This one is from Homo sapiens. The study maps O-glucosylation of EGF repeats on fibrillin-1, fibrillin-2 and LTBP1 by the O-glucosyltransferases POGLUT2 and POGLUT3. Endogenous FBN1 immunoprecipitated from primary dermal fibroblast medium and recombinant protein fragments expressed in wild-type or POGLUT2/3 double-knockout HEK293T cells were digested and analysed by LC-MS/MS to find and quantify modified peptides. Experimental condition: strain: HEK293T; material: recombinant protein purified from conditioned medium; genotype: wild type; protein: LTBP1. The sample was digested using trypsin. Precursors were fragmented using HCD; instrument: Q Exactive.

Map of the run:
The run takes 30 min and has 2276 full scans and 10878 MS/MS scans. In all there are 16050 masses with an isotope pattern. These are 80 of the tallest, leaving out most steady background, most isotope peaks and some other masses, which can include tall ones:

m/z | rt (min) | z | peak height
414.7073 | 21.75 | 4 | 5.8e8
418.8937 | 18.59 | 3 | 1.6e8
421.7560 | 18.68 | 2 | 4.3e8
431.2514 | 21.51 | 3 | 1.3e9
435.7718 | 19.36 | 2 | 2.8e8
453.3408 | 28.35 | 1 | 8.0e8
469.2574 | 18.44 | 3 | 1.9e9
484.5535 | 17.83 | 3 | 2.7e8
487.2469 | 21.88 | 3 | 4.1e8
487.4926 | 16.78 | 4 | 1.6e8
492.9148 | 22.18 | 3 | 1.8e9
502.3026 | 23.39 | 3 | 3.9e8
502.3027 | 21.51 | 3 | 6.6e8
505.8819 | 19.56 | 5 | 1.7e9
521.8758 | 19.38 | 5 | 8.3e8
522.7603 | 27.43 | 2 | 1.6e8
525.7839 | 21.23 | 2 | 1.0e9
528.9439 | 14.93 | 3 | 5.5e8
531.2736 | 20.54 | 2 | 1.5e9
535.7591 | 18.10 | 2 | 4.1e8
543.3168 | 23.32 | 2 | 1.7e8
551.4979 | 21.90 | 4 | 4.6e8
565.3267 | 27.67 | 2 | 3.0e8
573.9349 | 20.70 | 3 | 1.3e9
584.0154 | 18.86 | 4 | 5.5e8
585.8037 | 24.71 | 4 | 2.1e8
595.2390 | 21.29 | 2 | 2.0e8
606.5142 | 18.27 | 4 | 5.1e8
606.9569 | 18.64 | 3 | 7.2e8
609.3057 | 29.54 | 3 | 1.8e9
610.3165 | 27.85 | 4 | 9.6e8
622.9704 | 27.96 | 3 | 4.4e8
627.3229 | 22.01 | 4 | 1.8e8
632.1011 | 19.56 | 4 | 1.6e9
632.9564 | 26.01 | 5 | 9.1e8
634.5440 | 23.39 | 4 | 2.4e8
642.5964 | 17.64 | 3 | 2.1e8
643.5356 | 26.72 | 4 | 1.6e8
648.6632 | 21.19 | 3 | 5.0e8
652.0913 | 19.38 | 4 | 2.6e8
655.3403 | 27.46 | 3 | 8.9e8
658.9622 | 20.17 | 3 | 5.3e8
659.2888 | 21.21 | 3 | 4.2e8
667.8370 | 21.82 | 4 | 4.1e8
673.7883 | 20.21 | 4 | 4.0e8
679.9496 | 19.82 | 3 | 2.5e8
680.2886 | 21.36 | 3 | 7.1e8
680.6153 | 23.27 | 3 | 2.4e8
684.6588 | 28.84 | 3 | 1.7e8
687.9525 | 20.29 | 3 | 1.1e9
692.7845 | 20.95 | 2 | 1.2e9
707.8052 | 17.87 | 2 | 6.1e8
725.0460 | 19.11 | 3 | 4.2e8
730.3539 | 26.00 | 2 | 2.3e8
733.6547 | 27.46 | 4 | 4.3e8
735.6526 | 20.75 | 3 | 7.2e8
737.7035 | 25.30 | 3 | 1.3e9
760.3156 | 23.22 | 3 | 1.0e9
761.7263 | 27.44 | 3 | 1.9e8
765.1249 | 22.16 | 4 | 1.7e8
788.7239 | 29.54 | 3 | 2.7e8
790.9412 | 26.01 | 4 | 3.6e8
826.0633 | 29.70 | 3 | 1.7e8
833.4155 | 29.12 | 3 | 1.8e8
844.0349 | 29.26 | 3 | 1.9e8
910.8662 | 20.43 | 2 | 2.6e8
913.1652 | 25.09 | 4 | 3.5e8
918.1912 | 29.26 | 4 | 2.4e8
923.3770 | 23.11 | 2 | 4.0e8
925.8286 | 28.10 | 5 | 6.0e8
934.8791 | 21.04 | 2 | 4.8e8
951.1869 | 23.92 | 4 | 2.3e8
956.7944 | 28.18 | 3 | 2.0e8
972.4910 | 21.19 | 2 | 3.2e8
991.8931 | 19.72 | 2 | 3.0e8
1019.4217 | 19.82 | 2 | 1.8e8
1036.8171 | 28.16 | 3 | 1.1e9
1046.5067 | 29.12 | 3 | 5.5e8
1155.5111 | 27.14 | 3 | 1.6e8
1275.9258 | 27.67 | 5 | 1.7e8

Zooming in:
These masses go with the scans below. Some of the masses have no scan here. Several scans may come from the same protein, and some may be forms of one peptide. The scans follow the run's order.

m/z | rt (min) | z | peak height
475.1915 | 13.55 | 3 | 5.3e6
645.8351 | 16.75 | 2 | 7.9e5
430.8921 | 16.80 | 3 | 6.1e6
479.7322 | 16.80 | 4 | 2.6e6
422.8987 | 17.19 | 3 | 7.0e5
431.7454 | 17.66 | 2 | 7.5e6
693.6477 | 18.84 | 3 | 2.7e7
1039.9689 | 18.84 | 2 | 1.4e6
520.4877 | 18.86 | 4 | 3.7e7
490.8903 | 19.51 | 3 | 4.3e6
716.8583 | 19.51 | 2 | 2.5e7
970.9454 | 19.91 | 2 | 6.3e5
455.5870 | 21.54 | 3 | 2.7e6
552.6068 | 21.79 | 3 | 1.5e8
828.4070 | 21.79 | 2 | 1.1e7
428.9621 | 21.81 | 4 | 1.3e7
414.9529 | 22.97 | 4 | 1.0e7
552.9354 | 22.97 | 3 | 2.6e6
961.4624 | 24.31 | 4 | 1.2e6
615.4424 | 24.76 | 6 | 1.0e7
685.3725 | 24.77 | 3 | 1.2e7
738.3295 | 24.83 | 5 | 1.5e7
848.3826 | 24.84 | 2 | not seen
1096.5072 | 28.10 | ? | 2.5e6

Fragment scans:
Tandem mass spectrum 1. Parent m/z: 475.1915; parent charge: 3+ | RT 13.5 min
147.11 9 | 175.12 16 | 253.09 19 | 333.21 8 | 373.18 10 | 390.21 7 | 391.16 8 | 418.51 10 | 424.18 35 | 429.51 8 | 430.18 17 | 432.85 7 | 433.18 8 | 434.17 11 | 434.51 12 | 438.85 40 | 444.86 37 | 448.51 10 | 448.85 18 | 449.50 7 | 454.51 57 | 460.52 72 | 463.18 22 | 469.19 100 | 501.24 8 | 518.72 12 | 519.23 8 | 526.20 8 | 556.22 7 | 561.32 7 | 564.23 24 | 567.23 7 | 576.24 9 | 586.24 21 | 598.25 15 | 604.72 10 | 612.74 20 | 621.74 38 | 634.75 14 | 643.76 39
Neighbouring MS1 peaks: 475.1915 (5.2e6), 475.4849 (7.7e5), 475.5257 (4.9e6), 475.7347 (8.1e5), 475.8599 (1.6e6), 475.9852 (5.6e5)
Candidate: no reliable match

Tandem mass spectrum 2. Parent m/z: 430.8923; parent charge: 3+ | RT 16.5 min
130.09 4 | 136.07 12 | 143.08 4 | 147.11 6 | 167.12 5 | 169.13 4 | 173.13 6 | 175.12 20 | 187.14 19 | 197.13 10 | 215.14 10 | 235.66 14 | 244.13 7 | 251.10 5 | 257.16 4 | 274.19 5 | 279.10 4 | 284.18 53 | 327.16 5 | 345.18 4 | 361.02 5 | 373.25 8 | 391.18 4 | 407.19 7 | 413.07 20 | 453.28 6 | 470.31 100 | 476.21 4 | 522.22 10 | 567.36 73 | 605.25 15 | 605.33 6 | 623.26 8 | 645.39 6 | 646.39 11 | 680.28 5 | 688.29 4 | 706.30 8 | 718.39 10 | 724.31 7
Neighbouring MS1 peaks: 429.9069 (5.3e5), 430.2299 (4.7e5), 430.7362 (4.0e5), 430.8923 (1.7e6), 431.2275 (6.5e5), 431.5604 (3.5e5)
Candidate: KDYDTTPPVVR
P(correct): 99%
From: Complement C3 (C3, Q2UVX4, Bos taurus), a common contaminant
Assignments: {"immonium Y": 136.07, "int(PV-CO)": 169.13, "y1": 175.12, "int(PV)": 197.13, "y4^2+": 235.66, "b2": 244.13, "int(DY-CO)": 251.10, "y2-NH3": 257.16, "y2": 274.19, "int(DY)": 279.10, "y5^2+": 284.18, "y3": 373.25, "b3": 407.19, "y4-NH3": 453.28, "y4": 470.31, "b4": 522.22, "y5": 567.36, "b5-H2O": 605.25, "b5": 623.26, "b6-H2O": 706.30, "b6": 724.31}

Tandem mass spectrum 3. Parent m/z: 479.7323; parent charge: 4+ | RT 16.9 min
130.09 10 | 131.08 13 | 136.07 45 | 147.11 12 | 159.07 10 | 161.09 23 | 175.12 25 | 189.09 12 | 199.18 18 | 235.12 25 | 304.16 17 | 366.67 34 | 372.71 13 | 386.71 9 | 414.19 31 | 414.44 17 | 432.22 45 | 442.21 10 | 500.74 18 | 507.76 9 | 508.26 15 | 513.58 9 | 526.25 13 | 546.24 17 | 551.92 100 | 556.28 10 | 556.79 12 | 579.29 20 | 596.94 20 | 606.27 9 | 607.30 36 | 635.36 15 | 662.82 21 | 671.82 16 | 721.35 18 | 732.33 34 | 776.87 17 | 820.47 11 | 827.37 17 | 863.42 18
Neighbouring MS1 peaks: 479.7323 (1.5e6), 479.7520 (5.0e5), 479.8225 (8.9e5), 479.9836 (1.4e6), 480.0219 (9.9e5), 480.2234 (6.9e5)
Candidate: TSSAQVEGGVHSLHSYEK
P(correct): 90%
From: Inosine-5'-monophosphate dehydrogenase 2 (IMPDH2, P12268)
Assignments: {"y1-NH3": 130.09, "immonium Y": 136.07, "y1": 147.11, "a2": 161.09, "b2": 189.09, "y7^2+": 432.22, "y8^2+": 500.74, "y4": 526.25, "y11^2+": 607.30, "y12-H2O^2+": 662.82, "y12^2+": 671.82, "y13^2+": 721.35, "y14-NH3^2+": 776.87, "y7": 863.42}

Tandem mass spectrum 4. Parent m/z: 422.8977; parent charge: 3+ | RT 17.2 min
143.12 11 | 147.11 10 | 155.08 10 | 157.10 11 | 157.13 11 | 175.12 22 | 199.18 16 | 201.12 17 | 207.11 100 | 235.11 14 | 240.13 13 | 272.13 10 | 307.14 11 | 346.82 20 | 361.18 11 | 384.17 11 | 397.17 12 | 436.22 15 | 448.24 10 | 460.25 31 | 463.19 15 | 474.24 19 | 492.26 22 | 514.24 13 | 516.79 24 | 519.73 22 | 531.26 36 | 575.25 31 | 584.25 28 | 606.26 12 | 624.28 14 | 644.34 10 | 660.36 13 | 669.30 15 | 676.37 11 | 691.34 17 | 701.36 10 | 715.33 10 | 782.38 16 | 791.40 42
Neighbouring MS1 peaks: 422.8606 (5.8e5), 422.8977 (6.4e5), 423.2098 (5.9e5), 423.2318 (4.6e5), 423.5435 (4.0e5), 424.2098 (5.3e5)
Candidate: SFIKDALK(+57.02)C(+57.02)K
P(correct): 90%
From: Stanniocalcin-2 (STC2, O76061)
Assignments: {"y1": 147.11, "a2": 207.11, "b2": 235.11, "y2": 307.14, "y7^2+": 460.25, "y3": 492.26, "y8^2+": 516.79, "b6-H2O": 644.34, "y5": 676.37, "y6": 791.40}

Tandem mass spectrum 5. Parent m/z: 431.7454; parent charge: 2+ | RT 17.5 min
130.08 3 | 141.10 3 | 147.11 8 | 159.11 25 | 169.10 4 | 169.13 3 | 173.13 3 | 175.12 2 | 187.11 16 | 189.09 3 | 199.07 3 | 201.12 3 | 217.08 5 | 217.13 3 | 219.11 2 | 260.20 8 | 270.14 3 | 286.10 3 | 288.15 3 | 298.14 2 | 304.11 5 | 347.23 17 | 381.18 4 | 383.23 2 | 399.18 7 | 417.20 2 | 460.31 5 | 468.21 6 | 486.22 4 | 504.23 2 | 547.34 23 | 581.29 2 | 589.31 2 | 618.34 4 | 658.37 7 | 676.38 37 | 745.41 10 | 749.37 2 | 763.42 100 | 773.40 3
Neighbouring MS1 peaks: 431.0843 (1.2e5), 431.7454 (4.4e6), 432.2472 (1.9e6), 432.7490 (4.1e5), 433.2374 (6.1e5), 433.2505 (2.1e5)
Candidate: VSESLSLK
P(correct): 99%
From: Alpha-2-macroglobulin (A2M, Q7SIH1, Bos taurus), a common contaminant
Assignments: {"y1-NH3": 130.08, "y1": 147.11, "a2": 159.11, "b2-H2O": 169.10, "int(SL-CO)": 173.13, "b2": 187.11, "int(SE-CO)": 189.09, "int(SE-H2O)": 199.07, "int(SL)": 201.12, "int(SE)": 217.08, "y2": 260.20, "int(SES-H2O)": 286.10, "a3": 288.15, "b3-H2O": 298.14, "int(SES)": 304.11, "y3": 347.23, "int(SESL)": 417.20, "y4": 460.31, "y5": 547.34, "y6-H2O": 658.37, "y6": 676.38, "y7-H2O": 745.41, "y7": 763.42}

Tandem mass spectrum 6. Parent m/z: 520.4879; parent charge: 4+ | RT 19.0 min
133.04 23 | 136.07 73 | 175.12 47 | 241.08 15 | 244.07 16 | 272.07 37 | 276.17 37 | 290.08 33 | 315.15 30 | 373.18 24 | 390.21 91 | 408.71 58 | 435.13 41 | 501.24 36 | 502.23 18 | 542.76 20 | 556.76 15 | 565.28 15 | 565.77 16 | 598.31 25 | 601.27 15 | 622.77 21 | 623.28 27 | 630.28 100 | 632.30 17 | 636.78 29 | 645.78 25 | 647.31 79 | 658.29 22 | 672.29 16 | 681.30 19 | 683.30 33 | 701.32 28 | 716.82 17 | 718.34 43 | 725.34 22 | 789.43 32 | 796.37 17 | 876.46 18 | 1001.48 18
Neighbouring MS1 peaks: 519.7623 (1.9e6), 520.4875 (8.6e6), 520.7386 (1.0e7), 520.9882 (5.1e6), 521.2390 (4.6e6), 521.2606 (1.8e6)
Candidate: EC(+57.02)YLKHDLC(+57.02)AAAQENTR
P(correct): 90%
From: Stanniocalcin-2 (STC2, O76061)
Assignments: {"immonium C(cam)": 133.04, "immonium Y": 136.07, "y1": 175.12, "b2-H2O": 272.07, "y2": 276.17, "b2": 290.08, "y5-H2O^2+": 315.15, "y3-NH3": 373.18, "y3": 390.21, "b3-H2O": 435.13, "y4-H2O": 501.24, "int(C(+57.02)YLK)": 565.28, "y5-NH3": 630.28, "b10-H2O^2+": 636.78, "b10^2+": 645.78, "y5": 647.31, "b11-H2O^2+": 672.29, "b11^2+": 681.30, "y6-NH3": 701.32, "b12^2+": 716.82, "y6": 718.34}

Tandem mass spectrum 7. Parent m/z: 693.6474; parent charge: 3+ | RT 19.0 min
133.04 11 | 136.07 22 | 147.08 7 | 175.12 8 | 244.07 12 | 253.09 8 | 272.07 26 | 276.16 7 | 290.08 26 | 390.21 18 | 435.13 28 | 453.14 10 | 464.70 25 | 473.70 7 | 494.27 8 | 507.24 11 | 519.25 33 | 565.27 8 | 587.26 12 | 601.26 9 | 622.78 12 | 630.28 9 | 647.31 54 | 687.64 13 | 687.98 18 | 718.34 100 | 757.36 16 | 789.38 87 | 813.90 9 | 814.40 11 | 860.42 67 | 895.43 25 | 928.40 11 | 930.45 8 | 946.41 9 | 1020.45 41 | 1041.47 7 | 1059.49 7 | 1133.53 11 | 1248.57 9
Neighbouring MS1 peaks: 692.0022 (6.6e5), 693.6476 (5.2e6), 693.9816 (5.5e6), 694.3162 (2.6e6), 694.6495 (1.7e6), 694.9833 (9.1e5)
The same neutral mass as scan 6, at another charge and at about the same time. The peaks in common include scan 6's b2, y1, y2, y3, y5 and y6.
Candidate: EC(+57.02)YLKHDLC(+57.02)AAAQENTR
P(correct): 99%
From: Stanniocalcin-2 (STC2, O76061)
Assignments: {"immonium C(cam)": 133.04, "immonium Y": 136.07, "y1": 175.12, "int(HD)": 253.09, "b2-H2O": 272.07, "y2": 276.16, "b2": 290.08, "y3": 390.21, "b3-H2O": 435.13, "b3": 453.14, "b7-H2O^2+": 464.70, "b7^2+": 473.70, "int(LKHD)": 494.27, "y4": 519.25, "b9-H2O^2+": 601.26, "y5-NH3": 630.28, "y5": 647.31, "precursor-H2O^3+": 687.64, "precursor-H2O^3+ isotope": 687.98, "y6": 718.34, "y13^2+": 757.36, "y7": 789.38, "y14^2+": 813.90, "y14^2+ isotope": 814.40, "y8": 860.42, "y15^2+": 895.43, "b7-H2O": 928.40, "b7": 946.41, "y9": 1020.45, "b8-H2O": 1041.47, "b8": 1059.49, "y10": 1133.53, "y11": 1248.57}

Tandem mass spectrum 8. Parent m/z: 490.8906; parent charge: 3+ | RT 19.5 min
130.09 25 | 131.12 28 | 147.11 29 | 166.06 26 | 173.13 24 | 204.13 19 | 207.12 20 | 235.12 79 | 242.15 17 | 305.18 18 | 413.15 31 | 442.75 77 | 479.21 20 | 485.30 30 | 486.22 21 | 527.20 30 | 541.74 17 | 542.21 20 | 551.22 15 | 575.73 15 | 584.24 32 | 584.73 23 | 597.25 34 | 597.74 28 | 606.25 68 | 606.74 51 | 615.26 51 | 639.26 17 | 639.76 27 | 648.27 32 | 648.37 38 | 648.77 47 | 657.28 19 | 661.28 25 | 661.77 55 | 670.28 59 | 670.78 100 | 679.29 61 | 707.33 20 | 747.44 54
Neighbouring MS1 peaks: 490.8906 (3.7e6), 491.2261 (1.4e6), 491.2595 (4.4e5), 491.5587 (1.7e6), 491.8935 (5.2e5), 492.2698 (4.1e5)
Candidate: IQEEGTEVELTGK with a calcium ion in place of two protons (+37.947 Da) (unlocalised)
P(correct): 90%
From: Alpha-2-macroglobulin (A2M, Q7SIH1, Bos taurus), a common contaminant
Assignments: {"y1-NH3": 130.09, "y1": 147.11, "y2": 204.13, "b2": 242.15, "y3": 305.18, "y9^2+": 486.22, "y10-H2O^2+": 541.74, "y11-H2O^2+": 606.25, "y11-NH3^2+": 606.74, "y11^2+": 615.26, "y12-H2O^2+": 670.28, "y12-NH3^2+": 670.78, "y12^2+": 679.29}

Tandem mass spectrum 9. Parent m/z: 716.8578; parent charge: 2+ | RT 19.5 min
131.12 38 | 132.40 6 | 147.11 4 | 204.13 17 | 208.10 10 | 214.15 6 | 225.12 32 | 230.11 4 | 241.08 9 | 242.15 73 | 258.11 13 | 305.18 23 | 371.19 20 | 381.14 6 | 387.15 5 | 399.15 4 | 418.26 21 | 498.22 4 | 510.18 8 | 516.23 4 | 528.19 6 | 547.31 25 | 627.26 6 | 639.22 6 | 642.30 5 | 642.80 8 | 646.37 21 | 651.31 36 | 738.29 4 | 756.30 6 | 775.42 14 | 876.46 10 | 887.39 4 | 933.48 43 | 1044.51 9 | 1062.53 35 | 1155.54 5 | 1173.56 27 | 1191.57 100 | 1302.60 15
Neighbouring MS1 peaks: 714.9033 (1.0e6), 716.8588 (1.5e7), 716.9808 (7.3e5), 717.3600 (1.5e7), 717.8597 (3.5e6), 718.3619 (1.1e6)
Compared with scan 8, the neutral mass is about 37.95 Da lighter. Recurring here: scan 8's b2, y1, y2 and y3.
Candidate: IQEEGTEVELTGK
P(correct): 99%
From: Alpha-2-macroglobulin (A2M, Q7SIH1, Bos taurus), a common contaminant
Assignments: {"y1": 147.11, "y2": 204.13, "a2": 214.15, "b2-NH3": 225.12, "int(QE-CO)": 230.11, "b2": 242.15, "int(QE)": 258.11, "y3": 305.18, "b3": 371.19, "int(QEE)": 387.15, "y4": 418.26, "y5": 547.31, "y6": 646.37, "y12-H2O^2+": 651.31, "y7": 775.42, "y8": 876.46, "y9": 933.48, "y10-H2O": 1044.51, "y10": 1062.53, "y11-H2O": 1173.56, "y11": 1191.57, "y12-NH3": 1302.60}

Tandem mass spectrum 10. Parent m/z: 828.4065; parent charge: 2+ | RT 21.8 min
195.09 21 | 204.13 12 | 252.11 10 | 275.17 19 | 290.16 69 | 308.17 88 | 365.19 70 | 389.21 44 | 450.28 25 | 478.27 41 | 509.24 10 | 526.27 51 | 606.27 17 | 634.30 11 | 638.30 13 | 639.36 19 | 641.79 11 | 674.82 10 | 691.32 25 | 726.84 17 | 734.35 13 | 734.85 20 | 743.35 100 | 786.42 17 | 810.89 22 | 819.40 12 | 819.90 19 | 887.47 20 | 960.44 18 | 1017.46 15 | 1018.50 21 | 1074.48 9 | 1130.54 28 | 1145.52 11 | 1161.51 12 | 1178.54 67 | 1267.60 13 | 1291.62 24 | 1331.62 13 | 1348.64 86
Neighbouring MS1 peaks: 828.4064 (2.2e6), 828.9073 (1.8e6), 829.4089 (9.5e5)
Candidate: GLHGIC(+57.02)MTFLHNAGK
P(correct): 99%
From: Stanniocalcin-2 (STC2, O76061)
Assignments: {"int(HG)": 195.09, "y2": 204.13, "int(HN)": 252.11, "y3": 275.17, "b3-H2O": 290.16, "b3": 308.17, "b4": 365.19, "y4": 389.21, "a5": 450.28, "b5": 478.27, "y5-NH3": 509.24, "y5": 526.27, "b11^2+": 634.30, "b6": 638.30, "y6": 639.36, "y12^2+": 674.82, "b12^2+": 691.32, "b13^2+": 726.84, "y13-H2O^2+": 734.35, "y13-NH3^2+": 734.85, "y13^2+": 743.35, "y7": 786.42, "precursor-H2O^2+": 819.40, "precursor-NH3^2+": 819.90, "y8": 887.47, "b9": 1017.46, "y9": 1018.50, "b10": 1130.54, "y10-NH3": 1161.51, "y10": 1178.54, "b11": 1267.60, "y11": 1291.62, "y12-NH3": 1331.62, "y12": 1348.64}

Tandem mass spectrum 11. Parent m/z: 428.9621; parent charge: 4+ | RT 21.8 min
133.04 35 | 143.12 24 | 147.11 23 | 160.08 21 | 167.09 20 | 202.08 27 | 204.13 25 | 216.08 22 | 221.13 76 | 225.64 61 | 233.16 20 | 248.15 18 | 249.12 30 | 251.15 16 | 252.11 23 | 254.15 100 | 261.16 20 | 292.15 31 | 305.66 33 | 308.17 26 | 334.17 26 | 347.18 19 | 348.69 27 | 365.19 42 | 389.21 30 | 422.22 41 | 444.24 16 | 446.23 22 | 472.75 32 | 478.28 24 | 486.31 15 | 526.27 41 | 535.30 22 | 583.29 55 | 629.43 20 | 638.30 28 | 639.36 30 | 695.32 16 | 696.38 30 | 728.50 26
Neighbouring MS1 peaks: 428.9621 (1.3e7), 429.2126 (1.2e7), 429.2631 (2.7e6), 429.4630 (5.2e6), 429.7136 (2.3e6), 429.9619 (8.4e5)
Compared with scan 10, the neutral mass is about 57.02 Da heavier. Recurring here: that scan's b3, b4, b5, b6, y2 and y4. Shifted by that mass: that scan's y5 to 583.29, y6 to 696.38.
Candidate: GLHGIC(+57.02)MTFLH(+57.02)NAGK
P(correct): 70%
From: Stanniocalcin-2 (STC2, O76061), if the peptide is right
Assignments: {"immonium C(cam)": 133.04, "a2": 143.12, "y1": 147.11, "y2": 204.13, "y5^2+": 292.15, "b3": 308.17, "b4-H2O": 347.18, "y6^2+": 348.69, "b4": 365.19, "y4": 389.21, "y8^2+": 472.75, "b5": 478.28, "y5": 583.29, "b6": 638.30, "y6": 696.38}

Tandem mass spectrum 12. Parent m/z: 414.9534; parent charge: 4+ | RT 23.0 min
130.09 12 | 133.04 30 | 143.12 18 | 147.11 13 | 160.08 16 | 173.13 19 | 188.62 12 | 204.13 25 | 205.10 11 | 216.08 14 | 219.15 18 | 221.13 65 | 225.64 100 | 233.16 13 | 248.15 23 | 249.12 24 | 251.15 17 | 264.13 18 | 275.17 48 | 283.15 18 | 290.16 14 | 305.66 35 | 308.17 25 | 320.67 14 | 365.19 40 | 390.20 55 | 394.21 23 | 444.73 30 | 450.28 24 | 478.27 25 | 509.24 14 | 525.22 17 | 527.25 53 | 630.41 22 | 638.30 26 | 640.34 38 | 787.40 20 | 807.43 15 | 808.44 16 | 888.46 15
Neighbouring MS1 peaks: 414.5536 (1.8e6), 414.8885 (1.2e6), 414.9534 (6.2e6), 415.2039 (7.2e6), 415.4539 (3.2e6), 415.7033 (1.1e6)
Relative to scan 10, this peptide measures about 0.99 Da heavier. Recurring here: scan 10's b3, b4, b5, b6, y2 and y3. Shifted by that mass: scan 10's y4 to 390.20, y5 to 527.25, y6 to 640.34, y7 to 787.40, y8 to 888.46.
Candidate: GLHGIC(+57.02)MTFLHN(+0.98)AGK
P(correct): 99%
From: Stanniocalcin-2 (STC2, O76061)
Assignments: {"y1-NH3": 130.09, "immonium C(cam)": 133.04, "a2": 143.12, "y1": 147.11, "y2": 204.13, "int(TF-CO)": 221.13, "int(TF)": 249.12, "int(LH)": 251.15, "y5^2+": 264.13, "y3": 275.17, "b3-H2O": 290.16, "b3": 308.17, "y6^2+": 320.67, "b4": 365.19, "y4": 390.20, "y7^2+": 394.21, "y8^2+": 444.73, "a5": 450.28, "b5": 478.27, "y5": 527.25, "b6": 638.30, "y6": 640.34, "y7": 787.40, "y8": 888.46}

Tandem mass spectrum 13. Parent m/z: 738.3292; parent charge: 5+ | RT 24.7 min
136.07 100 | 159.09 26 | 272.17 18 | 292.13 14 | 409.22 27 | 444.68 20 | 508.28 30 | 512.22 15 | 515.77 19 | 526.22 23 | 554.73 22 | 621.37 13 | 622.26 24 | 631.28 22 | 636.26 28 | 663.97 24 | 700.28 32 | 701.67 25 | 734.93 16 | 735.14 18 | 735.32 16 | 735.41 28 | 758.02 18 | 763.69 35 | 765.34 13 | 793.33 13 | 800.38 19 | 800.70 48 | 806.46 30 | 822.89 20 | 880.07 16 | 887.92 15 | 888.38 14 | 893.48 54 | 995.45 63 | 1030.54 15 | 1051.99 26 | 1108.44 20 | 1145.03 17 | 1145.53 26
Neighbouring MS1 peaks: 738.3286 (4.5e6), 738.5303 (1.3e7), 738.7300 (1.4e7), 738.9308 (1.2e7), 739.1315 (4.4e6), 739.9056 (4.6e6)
Candidate: YKDHSPC(+57.02)YGYQWLSEEHQDAYHSANLVFSR
P(correct): 99%
From: Alpha-2-macroglobulin (A2M, Q7SIH1, Bos taurus), a common contaminant
Assignments: {"immonium Y": 136.07, "immonium W": 159.09, "int(YQ)": 292.13, "y3": 409.22, "b7^2+": 444.68, "y4": 508.28, "y9^2+": 515.77, "b8^2+": 526.22, "b9^2+": 554.73, "y5": 621.37, "b5": 631.28, "b10^2+": 636.26, "y17^3+": 663.97, "b11^2+": 700.28, "y18^3+": 701.67, "precursor-NH3^5+": 734.93, "precursor-NH3^5+ isotope": 735.14, "y6": 735.41, "y19^3+": 763.69, "b12^2+": 793.33, "y14^2+": 822.89, "y8": 893.48, "y17^2+": 995.45, "y9": 1030.54, "y18^2+": 1051.99, "b9": 1108.44, "y19^2+": 1145.03, "y19^2+ isotope": 1145.53}

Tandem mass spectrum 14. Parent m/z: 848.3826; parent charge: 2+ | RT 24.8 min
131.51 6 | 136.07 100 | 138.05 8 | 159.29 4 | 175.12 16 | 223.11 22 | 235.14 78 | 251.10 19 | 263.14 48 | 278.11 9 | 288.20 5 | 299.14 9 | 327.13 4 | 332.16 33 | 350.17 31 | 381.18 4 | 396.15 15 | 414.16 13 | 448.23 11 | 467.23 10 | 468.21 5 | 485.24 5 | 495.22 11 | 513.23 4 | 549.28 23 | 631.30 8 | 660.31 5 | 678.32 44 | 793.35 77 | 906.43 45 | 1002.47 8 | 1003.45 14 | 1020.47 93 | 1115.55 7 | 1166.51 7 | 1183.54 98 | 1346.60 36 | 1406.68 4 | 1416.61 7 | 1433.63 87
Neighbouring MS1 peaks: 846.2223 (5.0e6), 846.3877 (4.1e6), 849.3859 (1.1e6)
Candidate: VYSYYNLDETC(+57.02)IR
P(correct): 99%
From: Complement C3 (C3, Q2UVX4, Bos taurus), a common contaminant
Assignments: {"immonium Y": 136.07, "y1": 175.12, "int(YS-CO)": 223.11, "a2": 235.14, "int(YS)": 251.10, "b2": 263.14, "int(YN)": 278.11, "y2": 288.20, "int(YY-CO)": 299.14, "int(YY)": 327.13, "b3-H2O": 332.16, "b3": 350.17, "int(YSY-H2O)": 396.15, "int(YSY)": 414.16, "y3": 448.23, "a4": 485.24, "b4-H2O": 495.22, "b4": 513.23, "y4": 549.28, "y5-H2O": 660.31, "y5": 678.32, "y6": 793.35, "y7": 906.43, "y8-H2O": 1002.47, "y8-NH3": 1003.45, "y8": 1020.47, "y9-NH3": 1166.51, "y9": 1183.54, "y10": 1346.60, "y11-NH3": 1416.61, "y11": 1433.63}

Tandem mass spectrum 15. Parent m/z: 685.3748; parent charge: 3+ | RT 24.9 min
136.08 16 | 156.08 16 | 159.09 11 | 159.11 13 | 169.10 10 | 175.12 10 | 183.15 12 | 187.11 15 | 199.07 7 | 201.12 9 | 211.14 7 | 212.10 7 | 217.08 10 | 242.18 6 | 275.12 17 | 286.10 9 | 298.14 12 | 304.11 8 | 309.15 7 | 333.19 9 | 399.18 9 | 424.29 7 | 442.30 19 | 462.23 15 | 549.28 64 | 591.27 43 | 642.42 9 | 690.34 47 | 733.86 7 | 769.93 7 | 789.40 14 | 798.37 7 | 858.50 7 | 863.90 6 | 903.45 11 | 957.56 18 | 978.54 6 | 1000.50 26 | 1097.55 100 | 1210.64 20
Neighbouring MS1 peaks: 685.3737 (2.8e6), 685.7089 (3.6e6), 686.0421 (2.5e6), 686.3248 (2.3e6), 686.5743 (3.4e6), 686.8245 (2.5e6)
Candidate: VSESLSLKLPPNVVEESAR
P(correct): 99%
From: Alpha-2-macroglobulin (A2M, Q7SIH1, Bos taurus), a common contaminant
Assignments: {"a2": 159.11, "b2-H2O": 169.10, "y1": 175.12, "int(LP-CO)": 183.15, "b2": 187.11, "int(SE-H2O)": 199.07, "int(SL)": 201.12, "int(LP)": 211.14, "int(PN)": 212.10, "int(SE)": 217.08, "int(LK)": 242.18, "int(SES-H2O)": 286.10, "b3-H2O": 298.14, "int(SES)": 304.11, "int(PPN)": 309.15, "y3": 333.19, "int(LSLK)": 442.30, "y4": 462.23, "y10^2+": 549.28, "y5": 591.27, "y6": 690.34, "y14^2+": 769.93, "y7": 789.40, "y8": 903.45, "b9": 957.56, "y9": 1000.50, "y10": 1097.55, "y11": 1210.64}

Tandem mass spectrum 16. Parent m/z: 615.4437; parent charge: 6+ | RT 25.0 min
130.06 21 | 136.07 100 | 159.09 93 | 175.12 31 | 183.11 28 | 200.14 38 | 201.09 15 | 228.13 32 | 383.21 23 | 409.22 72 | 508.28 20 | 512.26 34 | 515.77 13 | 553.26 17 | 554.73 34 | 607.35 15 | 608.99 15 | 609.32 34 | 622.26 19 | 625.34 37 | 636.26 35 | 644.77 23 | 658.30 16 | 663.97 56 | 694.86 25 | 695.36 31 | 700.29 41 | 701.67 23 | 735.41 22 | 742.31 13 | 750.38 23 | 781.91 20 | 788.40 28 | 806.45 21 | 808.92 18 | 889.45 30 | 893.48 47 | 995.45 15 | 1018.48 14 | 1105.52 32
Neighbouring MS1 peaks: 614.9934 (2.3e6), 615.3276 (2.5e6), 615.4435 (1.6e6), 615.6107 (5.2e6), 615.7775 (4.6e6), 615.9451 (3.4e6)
The same neutral mass as scan 13, at another charge and at about the same time. Recurring here: scan 13's y3, y4, y6, y8, y9^2+, y17^2+, y17^3+ and y18^3+.
Candidate: YKDHSPC(+57.02)YGYQWLSEEHQDAYHSANLVFSR
P(correct): 90%
From: Alpha-2-macroglobulin (A2M, Q7SIH1, Bos taurus), a common contaminant
Assignments: {"immonium Y": 136.07, "immonium W": 159.09, "y1": 175.12, "int(NL-CO)": 200.14, "int(NL)": 228.13, "y3": 409.22, "y4": 508.28, "y9^2+": 515.77, "b9^2+": 554.73, "b10^2+": 636.26, "y17^3+": 663.97, "b11^2+": 700.29, "y18^3+": 701.67, "y6": 735.41, "y7": 806.45, "y8": 893.48, "y17^2+": 995.45}

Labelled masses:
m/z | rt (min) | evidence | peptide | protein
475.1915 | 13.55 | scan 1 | unknown | -
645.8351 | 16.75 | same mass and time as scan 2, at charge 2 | KDYDTTPPVVR | C3 of Bos taurus, a contaminant
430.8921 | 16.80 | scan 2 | KDYDTTPPVVR | C3 of Bos taurus, a contaminant
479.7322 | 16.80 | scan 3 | TSSAQVEGGVHSLHSYEK | IMPDH2
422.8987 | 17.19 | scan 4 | SFIKDALK(+57.02)C(+57.02)K | STC2
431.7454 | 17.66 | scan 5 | VSESLSLK | A2M of Bos taurus, a contaminant
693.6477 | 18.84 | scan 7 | EC(+57.02)YLKHDLC(+57.02)AAAQENTR | STC2
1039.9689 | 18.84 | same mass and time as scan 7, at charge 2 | EC(+57.02)YLKHDLC(+57.02)AAAQENTR | STC2
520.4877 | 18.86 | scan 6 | EC(+57.02)YLKHDLC(+57.02)AAAQENTR | STC2
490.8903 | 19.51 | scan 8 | IQEEGTEVELTGK with a calcium ion in place of two protons (+37.947 Da) (unlocalised) | A2M of Bos taurus, a contaminant
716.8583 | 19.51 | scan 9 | IQEEGTEVELTGK | A2M of Bos taurus, a contaminant
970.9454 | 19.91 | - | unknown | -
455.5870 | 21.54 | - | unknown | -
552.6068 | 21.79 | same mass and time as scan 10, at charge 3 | GLHGIC(+57.02)MTFLHNAGK | STC2
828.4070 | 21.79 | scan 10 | GLHGIC(+57.02)MTFLHNAGK | STC2
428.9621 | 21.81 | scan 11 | GLHGIC(+57.02)MTFLH(+57.02)NAGK (uncertain) | STC2, if the peptide is right
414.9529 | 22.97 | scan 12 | GLHGIC(+57.02)MTFLHN(+0.98)AGK | STC2
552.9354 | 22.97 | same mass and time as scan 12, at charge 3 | GLHGIC(+57.02)MTFLHN(+0.98)AGK | STC2
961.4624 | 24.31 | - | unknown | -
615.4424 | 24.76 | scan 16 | YKDHSPC(+57.02)YGYQWLSEEHQDAYHSANLVFSR | A2M of Bos taurus, a contaminant
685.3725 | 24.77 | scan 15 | VSESLSLKLPPNVVEESAR | A2M of Bos taurus, a contaminant
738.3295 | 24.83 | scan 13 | YKDHSPC(+57.02)YGYQWLSEEHQDAYHSANLVFSR | A2M of Bos taurus, a contaminant
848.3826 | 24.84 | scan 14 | VYSYYNLDETC(+57.02)IR | C3 of Bos taurus, a contaminant
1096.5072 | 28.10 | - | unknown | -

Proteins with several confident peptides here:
- Scans 2 and 14: 2 peptides of Complement C3 (C3, Q2UVX4, Bos taurus), a common contaminant. These scans cover residues 1243-1253 and 1477-1489 of its 1661 residues.
- Scans 4, 6, 7, 10 and 12: 3 peptides of Stanniocalcin-2 (STC2, O76061). These scans cover residues 80-94, 101-110 and 138-154 of its 302 residues. Scan 11 may belong here too.
- Scans 5, 8, 9, 13, 15 and 16: 4 peptides of Alpha-2-macroglobulin (A2M, Q7SIH1, Bos taurus), a common contaminant. These scans cover residues 326-338, 425-454 and 964-982 of its 1510 residues.